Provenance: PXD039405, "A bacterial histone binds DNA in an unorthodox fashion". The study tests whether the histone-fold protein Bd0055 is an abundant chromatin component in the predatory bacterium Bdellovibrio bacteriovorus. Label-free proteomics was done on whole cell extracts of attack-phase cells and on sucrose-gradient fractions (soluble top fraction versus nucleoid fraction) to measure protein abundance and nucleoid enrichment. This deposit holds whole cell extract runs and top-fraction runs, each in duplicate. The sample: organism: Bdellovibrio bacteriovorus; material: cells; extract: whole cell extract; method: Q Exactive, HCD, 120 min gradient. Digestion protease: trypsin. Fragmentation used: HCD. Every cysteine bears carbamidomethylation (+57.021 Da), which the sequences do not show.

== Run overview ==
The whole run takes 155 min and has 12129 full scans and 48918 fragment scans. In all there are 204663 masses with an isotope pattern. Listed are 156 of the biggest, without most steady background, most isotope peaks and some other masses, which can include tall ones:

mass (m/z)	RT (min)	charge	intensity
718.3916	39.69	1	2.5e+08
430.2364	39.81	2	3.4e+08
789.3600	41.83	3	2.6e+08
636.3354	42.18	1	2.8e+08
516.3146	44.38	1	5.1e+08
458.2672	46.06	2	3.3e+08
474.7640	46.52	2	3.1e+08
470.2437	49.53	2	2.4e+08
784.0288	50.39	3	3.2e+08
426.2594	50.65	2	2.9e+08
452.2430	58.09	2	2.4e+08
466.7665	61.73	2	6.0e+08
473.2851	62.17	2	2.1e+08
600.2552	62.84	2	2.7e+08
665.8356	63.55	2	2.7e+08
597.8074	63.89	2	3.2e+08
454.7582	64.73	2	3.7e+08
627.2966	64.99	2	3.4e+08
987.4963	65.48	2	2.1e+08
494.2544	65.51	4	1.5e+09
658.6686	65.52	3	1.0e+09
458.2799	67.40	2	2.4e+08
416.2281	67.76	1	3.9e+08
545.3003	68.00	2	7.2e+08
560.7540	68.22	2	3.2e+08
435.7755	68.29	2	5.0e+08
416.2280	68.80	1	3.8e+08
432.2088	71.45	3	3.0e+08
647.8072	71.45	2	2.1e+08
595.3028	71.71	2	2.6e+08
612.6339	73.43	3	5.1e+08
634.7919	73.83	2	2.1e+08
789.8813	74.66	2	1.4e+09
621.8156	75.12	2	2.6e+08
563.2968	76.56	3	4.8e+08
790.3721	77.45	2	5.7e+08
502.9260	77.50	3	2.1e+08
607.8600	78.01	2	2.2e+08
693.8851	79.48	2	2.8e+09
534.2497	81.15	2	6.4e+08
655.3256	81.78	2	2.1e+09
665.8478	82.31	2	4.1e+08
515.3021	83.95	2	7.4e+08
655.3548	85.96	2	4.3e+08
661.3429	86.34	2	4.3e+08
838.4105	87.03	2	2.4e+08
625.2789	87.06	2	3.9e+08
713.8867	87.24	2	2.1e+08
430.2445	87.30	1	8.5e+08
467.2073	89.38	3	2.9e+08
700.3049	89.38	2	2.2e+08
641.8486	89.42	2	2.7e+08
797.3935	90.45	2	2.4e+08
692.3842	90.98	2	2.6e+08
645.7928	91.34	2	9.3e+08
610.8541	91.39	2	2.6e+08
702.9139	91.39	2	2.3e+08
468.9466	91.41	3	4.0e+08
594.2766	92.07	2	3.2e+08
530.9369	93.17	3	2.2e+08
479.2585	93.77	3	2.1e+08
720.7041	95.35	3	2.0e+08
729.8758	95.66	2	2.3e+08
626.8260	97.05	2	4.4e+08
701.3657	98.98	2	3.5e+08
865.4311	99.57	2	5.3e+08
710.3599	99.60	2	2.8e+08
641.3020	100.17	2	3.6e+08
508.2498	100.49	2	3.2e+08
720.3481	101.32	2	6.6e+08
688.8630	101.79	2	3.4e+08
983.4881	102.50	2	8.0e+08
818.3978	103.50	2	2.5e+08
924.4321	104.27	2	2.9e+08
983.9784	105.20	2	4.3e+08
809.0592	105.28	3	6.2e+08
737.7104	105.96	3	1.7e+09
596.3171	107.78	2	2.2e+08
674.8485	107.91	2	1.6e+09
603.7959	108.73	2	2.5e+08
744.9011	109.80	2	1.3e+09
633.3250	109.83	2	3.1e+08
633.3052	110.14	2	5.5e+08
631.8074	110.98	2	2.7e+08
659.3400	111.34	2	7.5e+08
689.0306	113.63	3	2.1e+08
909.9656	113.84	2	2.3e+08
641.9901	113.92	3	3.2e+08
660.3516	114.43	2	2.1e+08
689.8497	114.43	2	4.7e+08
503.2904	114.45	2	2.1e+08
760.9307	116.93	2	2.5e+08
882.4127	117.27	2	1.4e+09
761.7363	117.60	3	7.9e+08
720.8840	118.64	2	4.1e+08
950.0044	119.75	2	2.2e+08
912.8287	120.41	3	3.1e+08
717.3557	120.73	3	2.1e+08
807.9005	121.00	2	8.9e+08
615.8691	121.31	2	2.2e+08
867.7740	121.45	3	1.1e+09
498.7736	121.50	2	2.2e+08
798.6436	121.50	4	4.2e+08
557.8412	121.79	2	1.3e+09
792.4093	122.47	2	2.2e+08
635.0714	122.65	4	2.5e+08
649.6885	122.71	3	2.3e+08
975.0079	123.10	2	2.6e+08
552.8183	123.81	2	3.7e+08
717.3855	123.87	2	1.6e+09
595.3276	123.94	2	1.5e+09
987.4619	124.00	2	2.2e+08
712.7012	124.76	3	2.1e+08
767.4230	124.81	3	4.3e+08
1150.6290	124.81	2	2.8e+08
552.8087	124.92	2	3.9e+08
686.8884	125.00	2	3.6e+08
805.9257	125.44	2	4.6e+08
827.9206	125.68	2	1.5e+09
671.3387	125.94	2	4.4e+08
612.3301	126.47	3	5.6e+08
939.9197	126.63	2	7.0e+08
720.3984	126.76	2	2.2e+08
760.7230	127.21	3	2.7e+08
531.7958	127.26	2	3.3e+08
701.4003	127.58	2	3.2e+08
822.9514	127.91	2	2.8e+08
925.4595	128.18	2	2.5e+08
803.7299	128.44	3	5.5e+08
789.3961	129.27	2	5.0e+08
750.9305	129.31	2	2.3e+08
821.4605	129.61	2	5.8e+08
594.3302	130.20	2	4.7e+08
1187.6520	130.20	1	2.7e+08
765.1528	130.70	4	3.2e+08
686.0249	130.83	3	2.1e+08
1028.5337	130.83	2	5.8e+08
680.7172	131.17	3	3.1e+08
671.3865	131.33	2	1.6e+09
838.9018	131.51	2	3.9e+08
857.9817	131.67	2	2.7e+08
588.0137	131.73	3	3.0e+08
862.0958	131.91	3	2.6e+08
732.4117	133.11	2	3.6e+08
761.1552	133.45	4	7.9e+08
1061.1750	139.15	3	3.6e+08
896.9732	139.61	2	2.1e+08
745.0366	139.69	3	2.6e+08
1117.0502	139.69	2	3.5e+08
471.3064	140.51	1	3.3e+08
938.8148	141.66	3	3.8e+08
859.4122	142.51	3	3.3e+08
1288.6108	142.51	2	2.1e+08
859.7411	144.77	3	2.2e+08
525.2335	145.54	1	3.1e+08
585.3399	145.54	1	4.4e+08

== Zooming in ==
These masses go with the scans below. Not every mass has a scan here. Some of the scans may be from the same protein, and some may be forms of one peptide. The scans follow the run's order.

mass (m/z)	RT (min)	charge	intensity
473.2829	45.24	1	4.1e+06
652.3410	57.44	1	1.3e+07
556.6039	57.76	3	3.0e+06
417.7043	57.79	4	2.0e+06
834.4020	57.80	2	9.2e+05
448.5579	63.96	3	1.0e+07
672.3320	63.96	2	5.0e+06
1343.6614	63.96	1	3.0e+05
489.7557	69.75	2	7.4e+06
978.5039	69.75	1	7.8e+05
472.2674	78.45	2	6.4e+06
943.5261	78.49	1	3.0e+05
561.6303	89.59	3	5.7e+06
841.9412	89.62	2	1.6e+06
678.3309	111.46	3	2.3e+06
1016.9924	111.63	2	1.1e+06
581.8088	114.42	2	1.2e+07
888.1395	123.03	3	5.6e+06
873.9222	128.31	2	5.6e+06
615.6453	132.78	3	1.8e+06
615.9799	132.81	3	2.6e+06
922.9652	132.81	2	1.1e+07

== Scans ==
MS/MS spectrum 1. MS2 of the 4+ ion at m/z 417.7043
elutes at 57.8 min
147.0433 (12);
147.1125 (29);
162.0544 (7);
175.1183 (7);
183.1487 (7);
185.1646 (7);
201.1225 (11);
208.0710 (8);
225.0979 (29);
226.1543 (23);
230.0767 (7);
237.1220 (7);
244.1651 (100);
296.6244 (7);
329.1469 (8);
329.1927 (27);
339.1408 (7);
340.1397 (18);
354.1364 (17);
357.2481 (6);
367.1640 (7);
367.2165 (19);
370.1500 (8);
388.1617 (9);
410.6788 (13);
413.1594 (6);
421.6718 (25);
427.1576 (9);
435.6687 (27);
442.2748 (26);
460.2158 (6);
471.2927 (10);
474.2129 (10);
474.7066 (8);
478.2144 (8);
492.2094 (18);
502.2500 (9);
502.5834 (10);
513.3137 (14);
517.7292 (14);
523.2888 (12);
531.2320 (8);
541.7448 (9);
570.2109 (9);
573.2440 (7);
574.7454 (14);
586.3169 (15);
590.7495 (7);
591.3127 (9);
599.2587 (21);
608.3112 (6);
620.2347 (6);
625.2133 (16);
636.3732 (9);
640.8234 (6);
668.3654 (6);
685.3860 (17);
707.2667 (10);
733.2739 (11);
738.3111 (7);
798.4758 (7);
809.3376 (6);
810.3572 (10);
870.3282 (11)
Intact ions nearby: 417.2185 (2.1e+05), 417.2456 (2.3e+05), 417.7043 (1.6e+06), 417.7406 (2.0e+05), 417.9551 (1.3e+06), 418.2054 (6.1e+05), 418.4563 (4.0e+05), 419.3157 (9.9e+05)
Explained peaks: 147.11 y1 +K | 244.17 y2 +P | 357.25 y3 +L | 471.29 y4 +N | 586.32 y5 +D | 685.39 y6 +V | 798.48 y7 +L | 640.82 y11++ | 502.25 y13+++ +SH | 388.16 b3 +YSH | 573.24 b5 +NA | 733.27 b6 +C | 870.33 b7 +H | 435.67 b7++ | 492.21 b8++ +L | 541.74 b9++ +V | 599.26 b10++ +D | 226.15 y2-H2O | 668.37 y6-NH3 | 370.15 b3-H2O | 427.16 b7-NH3++ | 590.75 b10-NH3++ | 225.10 internal SH | 230.08 internal DN | 329.15 internal VDN | 339.14 internal SHN | 502.58 y13+++ isotope
Potential peptides: {"YSHNACHLVDNLPK": 0.99}
Protein: Uncharacterized protein (Bd2356, Q6MKN2)

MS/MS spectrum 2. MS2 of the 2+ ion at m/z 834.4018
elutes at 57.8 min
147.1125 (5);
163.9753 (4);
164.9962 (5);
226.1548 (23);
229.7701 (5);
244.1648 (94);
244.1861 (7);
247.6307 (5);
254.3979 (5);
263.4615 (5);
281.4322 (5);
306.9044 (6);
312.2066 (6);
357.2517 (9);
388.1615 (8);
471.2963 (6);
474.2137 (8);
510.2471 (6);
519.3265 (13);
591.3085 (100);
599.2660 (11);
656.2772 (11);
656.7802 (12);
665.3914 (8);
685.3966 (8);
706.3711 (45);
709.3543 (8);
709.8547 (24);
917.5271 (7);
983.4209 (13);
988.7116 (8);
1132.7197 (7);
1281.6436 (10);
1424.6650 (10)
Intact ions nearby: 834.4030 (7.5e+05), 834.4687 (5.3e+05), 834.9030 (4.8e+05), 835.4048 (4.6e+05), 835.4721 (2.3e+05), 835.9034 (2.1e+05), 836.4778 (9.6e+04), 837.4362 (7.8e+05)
Same neutral mass as scan 1, at another charge and at about the same time. The peaks in common include that scan's b3, b10++, y1, y2, y3, y4 and y6.
Explained peaks: 147.11 y1 +K | 244.16 y2 +P | 357.25 y3 +L | 471.30 y4 +N | 685.40 y6 +VD | 709.35 y12++ | 388.16 b3 +YSH | 983.42 b8 | 599.27 b10++ +VD | 656.28 b11++ +N | 1424.67 b12 +L | 226.15 y2-H2O | 917.53 y8-H2O | 656.78 b11++ isotope
Potential peptides: {"YSHNACHLVDNLPK": 0.99}
Protein: Uncharacterized protein (Bd2356, Q6MKN2)

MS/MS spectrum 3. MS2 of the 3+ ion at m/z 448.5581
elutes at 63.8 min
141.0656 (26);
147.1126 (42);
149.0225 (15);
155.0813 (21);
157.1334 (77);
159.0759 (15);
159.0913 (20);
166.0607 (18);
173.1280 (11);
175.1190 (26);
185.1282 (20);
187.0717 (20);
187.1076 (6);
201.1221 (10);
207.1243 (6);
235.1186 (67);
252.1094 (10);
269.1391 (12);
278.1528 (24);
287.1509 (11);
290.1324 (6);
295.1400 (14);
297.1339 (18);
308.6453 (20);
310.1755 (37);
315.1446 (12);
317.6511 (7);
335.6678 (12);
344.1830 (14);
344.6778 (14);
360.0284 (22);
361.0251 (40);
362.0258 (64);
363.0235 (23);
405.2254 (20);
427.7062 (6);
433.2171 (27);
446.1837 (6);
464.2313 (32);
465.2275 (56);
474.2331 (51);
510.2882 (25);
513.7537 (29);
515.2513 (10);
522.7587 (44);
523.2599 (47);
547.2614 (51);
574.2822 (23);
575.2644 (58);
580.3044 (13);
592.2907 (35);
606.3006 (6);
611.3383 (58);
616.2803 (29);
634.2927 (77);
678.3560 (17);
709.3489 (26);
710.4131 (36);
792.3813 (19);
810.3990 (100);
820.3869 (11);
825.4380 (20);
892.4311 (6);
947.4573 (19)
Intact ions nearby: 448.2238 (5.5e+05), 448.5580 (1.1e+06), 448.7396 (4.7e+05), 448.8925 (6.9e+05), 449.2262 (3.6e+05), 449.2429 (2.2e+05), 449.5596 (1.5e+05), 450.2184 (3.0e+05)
Explained peaks: 175.12 y1 +R | 580.30 y4 +LYE | 709.35 y5 +E | 810.40 y6 +T | 947.46 y7 +H | 474.23 y7++ | 522.76 y8++ +P | 185.13 b2 +AL | 792.38 y6-H2O | 465.23 y7-H2O++ | 513.75 y8-H2O++ | 157.13 a2 | 344.18 internal TEL | 523.26 y8++ isotope
Potential peptides: {"ALDPHTELYER": 0.99}
Protein: Uncharacterized protein (Bd2356, Q6MKN2)

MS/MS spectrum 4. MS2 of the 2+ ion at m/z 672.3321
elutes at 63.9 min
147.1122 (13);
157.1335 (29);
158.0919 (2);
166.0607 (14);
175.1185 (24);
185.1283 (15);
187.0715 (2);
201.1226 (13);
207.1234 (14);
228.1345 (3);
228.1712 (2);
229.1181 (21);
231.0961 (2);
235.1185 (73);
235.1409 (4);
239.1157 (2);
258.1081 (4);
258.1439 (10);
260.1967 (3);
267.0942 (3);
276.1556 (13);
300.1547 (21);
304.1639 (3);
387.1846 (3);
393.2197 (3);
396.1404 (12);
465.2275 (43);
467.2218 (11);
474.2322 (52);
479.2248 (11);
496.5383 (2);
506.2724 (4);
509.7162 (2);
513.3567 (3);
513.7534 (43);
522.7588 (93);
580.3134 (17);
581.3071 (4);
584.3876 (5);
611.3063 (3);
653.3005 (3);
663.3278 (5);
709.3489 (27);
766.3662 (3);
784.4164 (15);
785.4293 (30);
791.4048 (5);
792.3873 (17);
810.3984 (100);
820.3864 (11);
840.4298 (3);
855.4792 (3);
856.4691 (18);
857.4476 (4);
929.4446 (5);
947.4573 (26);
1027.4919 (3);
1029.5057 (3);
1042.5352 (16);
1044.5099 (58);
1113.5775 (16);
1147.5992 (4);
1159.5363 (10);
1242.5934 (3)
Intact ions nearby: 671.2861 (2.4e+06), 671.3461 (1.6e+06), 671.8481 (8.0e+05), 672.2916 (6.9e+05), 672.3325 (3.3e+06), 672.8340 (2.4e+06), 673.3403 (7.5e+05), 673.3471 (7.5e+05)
The same neutral mass as scan 3, at another charge and at about the same time. Recurring here: scan 3's b2, y1, y4, y5, y6, y7, y7++ and y8++.
Explained peaks: 175.12 y1 +R | 304.16 y2 +E | 467.22 y3 +Y | 580.31 y4 +L | 709.35 y5 +E | 810.40 y6 +T | 947.46 y7 +H | 474.23 y7++ | 1044.51 y8 +P | 522.76 y8++ | 1159.54 y9 +D | 185.13 b2 +AL | 300.15 b3 +D | 158.09 y1-NH3 | 792.39 y6-H2O | 929.44 y7-H2O | 465.23 y7-H2O++ | 1027.49 y8-NH3 | 513.75 y8-H2O++ | 157.13 a2 | 663.33 parent-H2O++ | 201.12 internal LD-CO | 207.12 internal PH-CO | 229.12 internal LD | 231.10 internal TE | 235.12 internal PH | 239.12 internal HT
Potential peptides: {"ALDPHTELYER": 0.99}
Protein: Uncharacterized protein (Bd2356, Q6MKN2)

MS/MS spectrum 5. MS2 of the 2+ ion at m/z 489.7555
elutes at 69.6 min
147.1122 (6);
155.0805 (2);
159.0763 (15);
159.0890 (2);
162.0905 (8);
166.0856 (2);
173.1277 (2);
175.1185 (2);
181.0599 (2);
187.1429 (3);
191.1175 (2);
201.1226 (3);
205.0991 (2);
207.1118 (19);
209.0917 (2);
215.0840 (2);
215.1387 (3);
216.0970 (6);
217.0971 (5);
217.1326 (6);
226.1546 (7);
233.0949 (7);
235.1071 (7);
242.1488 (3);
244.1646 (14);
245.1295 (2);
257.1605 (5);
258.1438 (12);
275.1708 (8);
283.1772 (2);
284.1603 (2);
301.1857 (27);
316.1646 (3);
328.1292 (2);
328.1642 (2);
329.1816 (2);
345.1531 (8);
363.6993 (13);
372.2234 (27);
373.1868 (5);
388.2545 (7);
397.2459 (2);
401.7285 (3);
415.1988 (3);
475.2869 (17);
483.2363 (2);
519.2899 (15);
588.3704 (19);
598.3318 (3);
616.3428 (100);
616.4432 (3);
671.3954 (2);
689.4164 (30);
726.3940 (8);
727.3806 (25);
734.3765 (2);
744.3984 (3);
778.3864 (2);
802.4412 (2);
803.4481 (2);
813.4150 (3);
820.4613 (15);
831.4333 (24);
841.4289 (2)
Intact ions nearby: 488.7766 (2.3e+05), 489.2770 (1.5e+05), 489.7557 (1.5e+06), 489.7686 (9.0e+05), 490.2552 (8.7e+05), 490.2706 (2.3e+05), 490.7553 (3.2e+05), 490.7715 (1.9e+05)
Explained peaks: 147.11 y1 +K | 244.16 y2 +P | 301.19 y3 +G | 372.22 y4 +A | 519.29 y5 +F | 616.34 y6 +P | 744.40 y7 +Q | 831.43 y8 +S | 235.11 b2 +FS | 226.15 y2-H2O | 283.18 y3-H2O | 284.16 y3-NH3 | 727.38 y7-NH3 | 813.42 y8-H2O | 217.10 b2-H2O | 345.15 b3-H2O | 207.11 a2 | 155.08 internal GP | 216.10 internal SQ | 217.13 internal PF-CO | 245.13 internal PF | 316.16 internal PFA | 373.19 internal QPF
Potential peptides: {"FSQPFAGPK": 0.99}
Protein: Uncharacterized protein (Bd2356, Q6MKN2)

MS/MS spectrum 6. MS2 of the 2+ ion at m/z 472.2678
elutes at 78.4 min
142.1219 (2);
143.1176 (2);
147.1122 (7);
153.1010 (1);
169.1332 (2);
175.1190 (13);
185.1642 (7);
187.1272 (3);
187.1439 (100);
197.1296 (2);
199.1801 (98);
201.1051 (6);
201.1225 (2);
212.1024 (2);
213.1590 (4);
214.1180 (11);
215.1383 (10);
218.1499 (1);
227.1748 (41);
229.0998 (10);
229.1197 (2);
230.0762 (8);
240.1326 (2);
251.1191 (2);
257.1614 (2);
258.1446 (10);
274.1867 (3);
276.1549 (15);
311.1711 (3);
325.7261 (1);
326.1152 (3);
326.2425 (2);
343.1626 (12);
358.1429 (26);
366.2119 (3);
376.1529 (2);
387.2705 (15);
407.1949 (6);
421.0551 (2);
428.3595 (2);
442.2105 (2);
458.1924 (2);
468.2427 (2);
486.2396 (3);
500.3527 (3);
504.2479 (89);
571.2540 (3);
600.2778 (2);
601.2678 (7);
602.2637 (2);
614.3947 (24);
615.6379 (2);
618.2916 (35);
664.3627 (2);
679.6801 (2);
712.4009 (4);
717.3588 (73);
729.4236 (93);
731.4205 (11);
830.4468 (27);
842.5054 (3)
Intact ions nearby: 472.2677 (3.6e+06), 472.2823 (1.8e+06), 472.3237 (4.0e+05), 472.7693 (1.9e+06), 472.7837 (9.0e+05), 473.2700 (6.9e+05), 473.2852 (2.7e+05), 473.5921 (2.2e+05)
Explained peaks: 147.11 y1 +K | 276.15 y2 +E | 407.19 y3 +M | 504.25 y4 +P | 618.29 y5 +N | 717.36 y6 +V | 830.45 y7 +L | 227.17 b2 +LL | 326.24 b3 +V | 258.14 y2-H2O | 486.24 y4-H2O | 600.28 y5-H2O | 601.27 y5-NH3 | 199.18 a2 | 185.16 internal LV-CO | 201.11 internal PM-CO | 212.10 internal NP | 213.16 internal LV | 214.12 internal VN | 229.10 internal PM | 311.17 internal VNP | 358.14 internal PME | 442.21 internal VNPM
Potential peptides: {"LLVNPMEK": 0.99}
Protein: Uncharacterized protein (Bd2356, Q6MKN2)
Probably co-isolated: TIDNIIVR (2+), giving 175.12 y1 | 215.14 b2 | 274.19 y2 | 387.27 y3 | 500.35 y4 | 614.39 y5 | 729.42 y6 | 842.51 y7

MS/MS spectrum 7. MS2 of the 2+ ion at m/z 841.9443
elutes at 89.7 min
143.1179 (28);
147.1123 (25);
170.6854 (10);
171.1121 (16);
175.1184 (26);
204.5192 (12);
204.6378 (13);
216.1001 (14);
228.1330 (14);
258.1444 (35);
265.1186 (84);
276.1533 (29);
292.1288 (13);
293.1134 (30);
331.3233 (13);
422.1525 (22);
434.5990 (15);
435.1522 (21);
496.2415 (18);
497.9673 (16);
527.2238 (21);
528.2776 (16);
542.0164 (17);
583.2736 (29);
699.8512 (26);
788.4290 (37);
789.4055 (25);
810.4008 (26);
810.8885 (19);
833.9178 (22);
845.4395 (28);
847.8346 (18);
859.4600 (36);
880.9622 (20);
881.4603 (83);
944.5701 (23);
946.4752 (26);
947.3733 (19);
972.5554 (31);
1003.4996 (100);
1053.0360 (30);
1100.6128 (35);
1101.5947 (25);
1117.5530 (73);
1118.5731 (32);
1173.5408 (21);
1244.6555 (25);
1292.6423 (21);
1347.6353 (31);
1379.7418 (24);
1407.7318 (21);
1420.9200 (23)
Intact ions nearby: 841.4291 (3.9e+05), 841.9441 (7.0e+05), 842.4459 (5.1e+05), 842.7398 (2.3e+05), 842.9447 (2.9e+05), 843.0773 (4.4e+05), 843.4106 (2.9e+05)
Explained peaks: 147.11 y1 +K | 276.15 y2 +E | 496.24 y4 +GY | 583.27 y5 +S | 528.28 b4 | 788.43 b6 +IF | 859.46 b7 +A | 972.56 b8 +L | 1100.61 b9 +Q | 1244.66 b11 +SG | 1407.73 b12 +Y | 258.14 y2-H2O
Potential peptides: {"IREEIFALQSGYEK": 0.99}
Protein: Uncharacterized protein (Bd2356, Q6MKN2)

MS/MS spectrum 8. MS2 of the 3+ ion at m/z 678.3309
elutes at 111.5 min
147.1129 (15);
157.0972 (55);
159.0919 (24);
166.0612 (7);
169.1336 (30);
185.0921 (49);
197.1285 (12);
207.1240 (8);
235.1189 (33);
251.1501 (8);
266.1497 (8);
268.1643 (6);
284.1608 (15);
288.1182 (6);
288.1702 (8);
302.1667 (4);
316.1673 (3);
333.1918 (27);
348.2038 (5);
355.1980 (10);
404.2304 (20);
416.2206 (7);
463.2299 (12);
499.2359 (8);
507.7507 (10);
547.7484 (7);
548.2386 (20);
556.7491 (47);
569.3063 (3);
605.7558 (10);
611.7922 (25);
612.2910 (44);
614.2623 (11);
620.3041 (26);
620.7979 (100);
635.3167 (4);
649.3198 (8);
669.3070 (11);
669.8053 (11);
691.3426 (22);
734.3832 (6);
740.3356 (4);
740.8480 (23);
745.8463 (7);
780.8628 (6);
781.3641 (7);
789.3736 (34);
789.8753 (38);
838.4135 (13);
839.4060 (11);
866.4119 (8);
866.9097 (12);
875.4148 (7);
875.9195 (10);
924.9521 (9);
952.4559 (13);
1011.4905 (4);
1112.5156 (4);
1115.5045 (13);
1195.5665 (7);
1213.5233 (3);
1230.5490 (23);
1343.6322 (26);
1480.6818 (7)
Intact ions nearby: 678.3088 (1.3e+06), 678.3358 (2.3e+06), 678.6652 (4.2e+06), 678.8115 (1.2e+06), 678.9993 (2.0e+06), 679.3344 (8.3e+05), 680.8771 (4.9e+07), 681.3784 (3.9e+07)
Explained peaks: 147.11 y1 +K | 333.19 y2 +W | 404.23 y3 +A | 620.30 y5 +SE | 691.34 y6 +A | 838.41 y7 +F | 952.46 y8 +N | 1115.50 y9 +Y | 1230.55 y10 +D | 1343.63 y11 +L | 1480.68 y12 +H | 740.85 y12++ | 789.37 y13++ +P | 875.41 y15++ +AT | 924.95 y16++ +V | 649.32 y17+++ +P | 185.09 b2 +SP | 284.16 b3 +V | 355.20 b4 +A | 1195.57 b11 | 316.17 y2-NH3 | 1213.52 y10-NH3 | 780.86 y13-NH3++ | 866.41 y15-H2O++ | 866.91 y15-NH3++ | 266.15 b3-H2O | 157.10 a2 | 169.13 internal PV-CO | 197.13 internal PV | 207.12 internal PH-CO | 235.12 internal PH | 251.15 internal HL | 268.16 internal PVA | 288.12 internal ASE | 348.20 internal PHL | 463.23 internal PHLD | 740.34 internal PHLDYN | 159.09 immonium W | 781.36 y13-NH3++ isotope | 789.88 y13++ isotope | 875.92 y15++ isotope
Potential peptides: {"SPVATPHLDYNFASEAWK": 0.99}
Protein: Uncharacterized protein (Bd2356, Q6MKN2)

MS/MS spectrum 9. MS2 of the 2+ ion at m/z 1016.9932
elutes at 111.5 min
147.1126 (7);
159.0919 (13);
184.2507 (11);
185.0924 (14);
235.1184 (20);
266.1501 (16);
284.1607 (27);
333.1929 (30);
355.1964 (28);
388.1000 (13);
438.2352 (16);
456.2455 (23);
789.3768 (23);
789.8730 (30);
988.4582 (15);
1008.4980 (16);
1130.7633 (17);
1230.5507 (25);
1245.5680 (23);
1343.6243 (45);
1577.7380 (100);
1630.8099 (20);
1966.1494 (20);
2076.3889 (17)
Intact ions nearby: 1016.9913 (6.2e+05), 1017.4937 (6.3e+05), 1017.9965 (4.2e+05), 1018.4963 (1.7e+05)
The same neutral mass as scan 8, at another charge and at about the same time. The peaks in common include that scan's b2, b3, b4, y1, y2, y10, y11 and y13++.
Explained peaks: 147.11 y1 +K | 333.19 y2 +W | 1230.55 y10 | 1343.62 y11 +L | 1577.74 y13 +PH | 789.38 y13++ | 185.09 b2 +SP | 284.16 b3 +V | 355.20 b4 +A | 456.25 b5 +T | 266.15 b3-H2O | 438.24 b5-H2O | 235.12 internal PH | 159.09 immonium W | 789.87 y13++ isotope
Potential peptides: {"SPVATPHLDYNFASEAWK": 0.90}
Protein: Uncharacterized protein (Bd2356, Q6MKN2)

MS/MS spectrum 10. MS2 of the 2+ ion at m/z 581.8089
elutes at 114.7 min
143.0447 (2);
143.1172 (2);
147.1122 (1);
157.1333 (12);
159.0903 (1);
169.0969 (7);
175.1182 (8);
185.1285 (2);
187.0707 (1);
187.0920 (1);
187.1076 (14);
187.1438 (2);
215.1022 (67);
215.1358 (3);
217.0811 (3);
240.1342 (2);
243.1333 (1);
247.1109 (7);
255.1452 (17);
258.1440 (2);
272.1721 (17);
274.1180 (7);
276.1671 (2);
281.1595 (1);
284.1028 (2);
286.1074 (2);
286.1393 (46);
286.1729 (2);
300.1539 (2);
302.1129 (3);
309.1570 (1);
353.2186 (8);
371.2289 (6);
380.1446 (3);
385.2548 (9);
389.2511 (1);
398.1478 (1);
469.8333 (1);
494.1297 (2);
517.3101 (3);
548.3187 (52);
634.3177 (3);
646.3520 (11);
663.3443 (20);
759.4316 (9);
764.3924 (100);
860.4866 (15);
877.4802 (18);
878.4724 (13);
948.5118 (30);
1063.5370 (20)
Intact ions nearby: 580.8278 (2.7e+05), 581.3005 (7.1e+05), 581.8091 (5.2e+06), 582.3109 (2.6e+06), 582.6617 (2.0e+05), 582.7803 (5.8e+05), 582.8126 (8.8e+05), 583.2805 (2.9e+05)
Explained peaks: 175.12 y1 +R | 272.17 y2 +P | 385.25 y3 +L | 548.32 y4 +Y | 663.34 y5 +D | 764.39 y6 +T | 877.48 y7 +I | 948.51 y8 +A | 1063.54 y9 +D | 215.10 b2 +VD | 286.14 b3 +A | 255.15 y2-NH3 | 187.11 a2 | 258.14 a3 | 157.13 internal AI-CO | 185.13 internal AI | 187.07 internal DA | 217.08 internal TD | 286.17 internal AIT | 300.15 internal DAI | 380.14 internal TDY
Potential peptides: {"VDAITDYLPR": 0.99}
Protein: Uncharacterized protein (Bd2356, Q6MKN2)

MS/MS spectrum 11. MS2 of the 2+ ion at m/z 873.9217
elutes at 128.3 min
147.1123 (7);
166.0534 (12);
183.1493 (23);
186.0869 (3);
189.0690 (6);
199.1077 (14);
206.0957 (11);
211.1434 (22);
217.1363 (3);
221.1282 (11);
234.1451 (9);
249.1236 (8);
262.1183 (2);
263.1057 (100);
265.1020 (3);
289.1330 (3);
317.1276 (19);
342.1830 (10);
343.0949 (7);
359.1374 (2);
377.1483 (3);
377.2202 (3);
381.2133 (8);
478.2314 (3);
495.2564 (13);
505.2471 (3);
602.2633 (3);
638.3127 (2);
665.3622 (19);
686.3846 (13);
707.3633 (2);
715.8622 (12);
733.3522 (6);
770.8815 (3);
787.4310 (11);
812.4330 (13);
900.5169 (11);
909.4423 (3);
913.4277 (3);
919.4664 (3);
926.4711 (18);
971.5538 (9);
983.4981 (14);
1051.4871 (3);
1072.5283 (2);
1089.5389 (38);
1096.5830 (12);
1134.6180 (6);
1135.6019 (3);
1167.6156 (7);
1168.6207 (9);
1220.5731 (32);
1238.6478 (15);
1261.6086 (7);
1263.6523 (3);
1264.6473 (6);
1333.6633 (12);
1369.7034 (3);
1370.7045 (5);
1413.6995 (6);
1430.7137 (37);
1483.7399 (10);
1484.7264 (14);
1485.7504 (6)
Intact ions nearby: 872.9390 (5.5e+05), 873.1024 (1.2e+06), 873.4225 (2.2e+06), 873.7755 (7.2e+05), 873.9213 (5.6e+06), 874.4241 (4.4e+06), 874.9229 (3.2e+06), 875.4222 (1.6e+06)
Explained peaks: 147.11 y1 +K | 234.15 y2 +S | 381.21 y3 +F | 495.26 y4 +N | 665.36 y6 +GL | 812.43 y7 +F | 926.47 y8 +N | 1089.54 y9 +Y | 1220.57 y10 +M | 1333.66 y11 +L | 1430.71 y12 +P | 715.86 y12++ | 189.07 b2 +MG | 317.13 b3 +Q | 478.23 y4-NH3 | 909.44 y8-NH3 | 1413.70 y12-NH3 | 770.88 y13-H2O++ | 289.13 a3 | 342.18 internal PLM | 505.25 internal PLMY
Potential peptides: {"MGQPLMYNFGLNFSK": 0.99}
Protein: Uncharacterized protein (Bd2356, Q6MKN2)

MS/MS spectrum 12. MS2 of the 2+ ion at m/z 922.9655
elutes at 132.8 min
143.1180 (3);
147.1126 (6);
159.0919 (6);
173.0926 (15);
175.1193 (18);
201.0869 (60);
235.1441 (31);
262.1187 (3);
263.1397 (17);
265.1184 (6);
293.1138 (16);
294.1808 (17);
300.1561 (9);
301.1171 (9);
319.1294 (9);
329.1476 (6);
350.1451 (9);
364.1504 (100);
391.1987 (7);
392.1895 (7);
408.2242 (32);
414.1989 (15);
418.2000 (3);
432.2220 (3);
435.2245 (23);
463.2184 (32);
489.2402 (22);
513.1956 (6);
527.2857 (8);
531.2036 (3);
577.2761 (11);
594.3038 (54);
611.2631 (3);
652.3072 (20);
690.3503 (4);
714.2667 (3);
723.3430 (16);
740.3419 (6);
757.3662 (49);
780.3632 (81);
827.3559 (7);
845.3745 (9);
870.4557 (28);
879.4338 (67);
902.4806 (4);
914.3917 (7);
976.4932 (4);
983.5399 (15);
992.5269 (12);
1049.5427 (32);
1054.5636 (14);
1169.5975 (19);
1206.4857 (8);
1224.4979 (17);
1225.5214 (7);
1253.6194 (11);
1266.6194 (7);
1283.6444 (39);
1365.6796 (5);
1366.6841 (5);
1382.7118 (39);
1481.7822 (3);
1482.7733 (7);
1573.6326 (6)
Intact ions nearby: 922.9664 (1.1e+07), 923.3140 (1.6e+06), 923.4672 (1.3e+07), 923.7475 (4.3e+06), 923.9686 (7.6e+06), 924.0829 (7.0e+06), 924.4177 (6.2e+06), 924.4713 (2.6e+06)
Explained peaks: 147.11 y1 +K | 294.18 y2 +F | 408.22 y3 +N | 594.30 y4 +W | 757.37 y5 +Y | 870.46 y6 +L | 983.54 y7 +L | 1054.56 y8 +A | 1169.60 y9 +D | 1283.64 y10 +N | 1382.71 y11 +V | 1481.78 y12 +V | 201.09 b2 +AE | 364.15 b3 +Y | 463.22 b4 +V | 391.20 y3-NH3 | 577.28 y4-NH3 | 740.34 y5-NH3 | 1266.62 y10-NH3 | 1365.68 y11-NH3 | 845.37 b8-NH3 | 173.09 a2 | 435.22 a4 | 235.14 internal YV-CO | 262.12 internal NF | 263.14 internal YV | 265.12 internal EY-CO | 293.11 internal EY | 300.16 internal DAL | 301.12 internal NDA | 329.15 internal VND | 414.20 internal NDAL | 611.26 internal YWNF | 159.09 immonium W | 1366.68 y11-NH3 isotope
Potential peptides: {"AEYVVNDALLYWNFK": 0.99}
Protein: Uncharacterized protein (Bd2356, Q6MKN2)

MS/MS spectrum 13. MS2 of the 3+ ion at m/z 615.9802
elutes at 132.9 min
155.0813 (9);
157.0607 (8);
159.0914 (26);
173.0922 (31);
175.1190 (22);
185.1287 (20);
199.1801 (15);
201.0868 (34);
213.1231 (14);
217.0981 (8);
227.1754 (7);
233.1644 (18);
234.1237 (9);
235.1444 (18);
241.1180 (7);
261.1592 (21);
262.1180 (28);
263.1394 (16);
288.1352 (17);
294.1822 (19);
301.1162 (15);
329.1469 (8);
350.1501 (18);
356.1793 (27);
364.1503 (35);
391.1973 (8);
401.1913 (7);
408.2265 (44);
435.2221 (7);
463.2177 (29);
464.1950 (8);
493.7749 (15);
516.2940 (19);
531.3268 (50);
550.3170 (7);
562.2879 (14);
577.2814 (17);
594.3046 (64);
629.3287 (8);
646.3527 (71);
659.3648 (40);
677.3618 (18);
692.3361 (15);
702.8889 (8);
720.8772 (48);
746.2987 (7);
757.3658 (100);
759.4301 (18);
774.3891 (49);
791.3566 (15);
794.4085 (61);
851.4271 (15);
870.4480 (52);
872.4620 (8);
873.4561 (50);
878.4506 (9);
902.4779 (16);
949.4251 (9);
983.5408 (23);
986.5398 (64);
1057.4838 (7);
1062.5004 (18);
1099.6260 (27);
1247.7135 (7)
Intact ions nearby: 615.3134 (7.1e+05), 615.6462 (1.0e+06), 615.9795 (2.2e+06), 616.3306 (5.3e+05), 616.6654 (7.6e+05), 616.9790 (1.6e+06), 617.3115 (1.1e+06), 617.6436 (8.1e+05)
Explained peaks: 294.18 y2 +FK | 408.23 y3 +N | 594.30 y4 +W | 757.37 y5 +Y | 870.45 y6 +L | 983.54 y7 +L | 201.09 b2 +AE | 364.15 b3 +Y | 463.22 b4 +V | 562.29 b5 +V | 791.36 b7 +ND | 391.20 y3-NH3 | 577.28 y4-NH3 | 878.45 y14-H2O++ | 173.09 a2 | 435.22 a4 | 301.12 internal NDA | 329.15 internal VND | 464.20 internal YWN | 159.09 immonium W
Potential peptides: {"AEYVVNDALLYWNFK picked at isotope +1": 0.99}
Protein: Uncharacterized protein (Bd2356, Q6MKN2)

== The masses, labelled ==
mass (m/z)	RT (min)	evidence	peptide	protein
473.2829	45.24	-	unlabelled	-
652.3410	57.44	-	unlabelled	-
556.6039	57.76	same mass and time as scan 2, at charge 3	YSHNACHLVDNLPK	Uncharacterized protein (Q6MKN2)
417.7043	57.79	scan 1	YSHNACHLVDNLPK	Uncharacterized protein (Q6MKN2)
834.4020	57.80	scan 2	YSHNACHLVDNLPK	Uncharacterized protein (Q6MKN2)
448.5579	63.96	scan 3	ALDPHTELYER	Uncharacterized protein (Q6MKN2)
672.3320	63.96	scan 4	ALDPHTELYER	Uncharacterized protein (Q6MKN2)
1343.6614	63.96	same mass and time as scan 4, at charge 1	ALDPHTELYER	Uncharacterized protein (Q6MKN2)
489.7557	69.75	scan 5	FSQPFAGPK	Uncharacterized protein (Q6MKN2)
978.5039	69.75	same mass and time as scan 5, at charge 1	FSQPFAGPK	Uncharacterized protein (Q6MKN2)
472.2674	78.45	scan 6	LLVNPMEK	Uncharacterized protein (Q6MKN2)
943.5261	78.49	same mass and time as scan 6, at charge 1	LLVNPMEK	Uncharacterized protein (Q6MKN2)
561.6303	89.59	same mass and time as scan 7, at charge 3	IREEIFALQSGYEK	Uncharacterized protein (Q6MKN2)
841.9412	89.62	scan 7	IREEIFALQSGYEK	Uncharacterized protein (Q6MKN2)
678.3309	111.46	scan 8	SPVATPHLDYNFASEAWK	Uncharacterized protein (Q6MKN2)
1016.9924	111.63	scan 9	SPVATPHLDYNFASEAWK	Uncharacterized protein (Q6MKN2)
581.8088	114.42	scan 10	VDAITDYLPR	Uncharacterized protein (Q6MKN2)
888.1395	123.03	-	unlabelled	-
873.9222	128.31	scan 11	MGQPLMYNFGLNFSK	Uncharacterized protein (Q6MKN2)
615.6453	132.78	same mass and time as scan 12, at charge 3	AEYVVNDALLYWNFK	Uncharacterized protein (Q6MKN2)
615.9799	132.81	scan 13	AEYVVNDALLYWNFK picked at isotope +1	Uncharacterized protein (Q6MKN2)
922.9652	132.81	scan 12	AEYVVNDALLYWNFK	Uncharacterized protein (Q6MKN2)

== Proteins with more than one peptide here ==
- Scans 1, 2, 3, 4, 5, 6, 7, 8, 9, 10, 11, 12 and 13: 9 peptides of Uncharacterized protein (Bd2356, Q6MKN2). These scans cover residues 64-92, 151-165, 203-227, 229-237, 246-253, 258-271 and 305-318 of its 352 residues.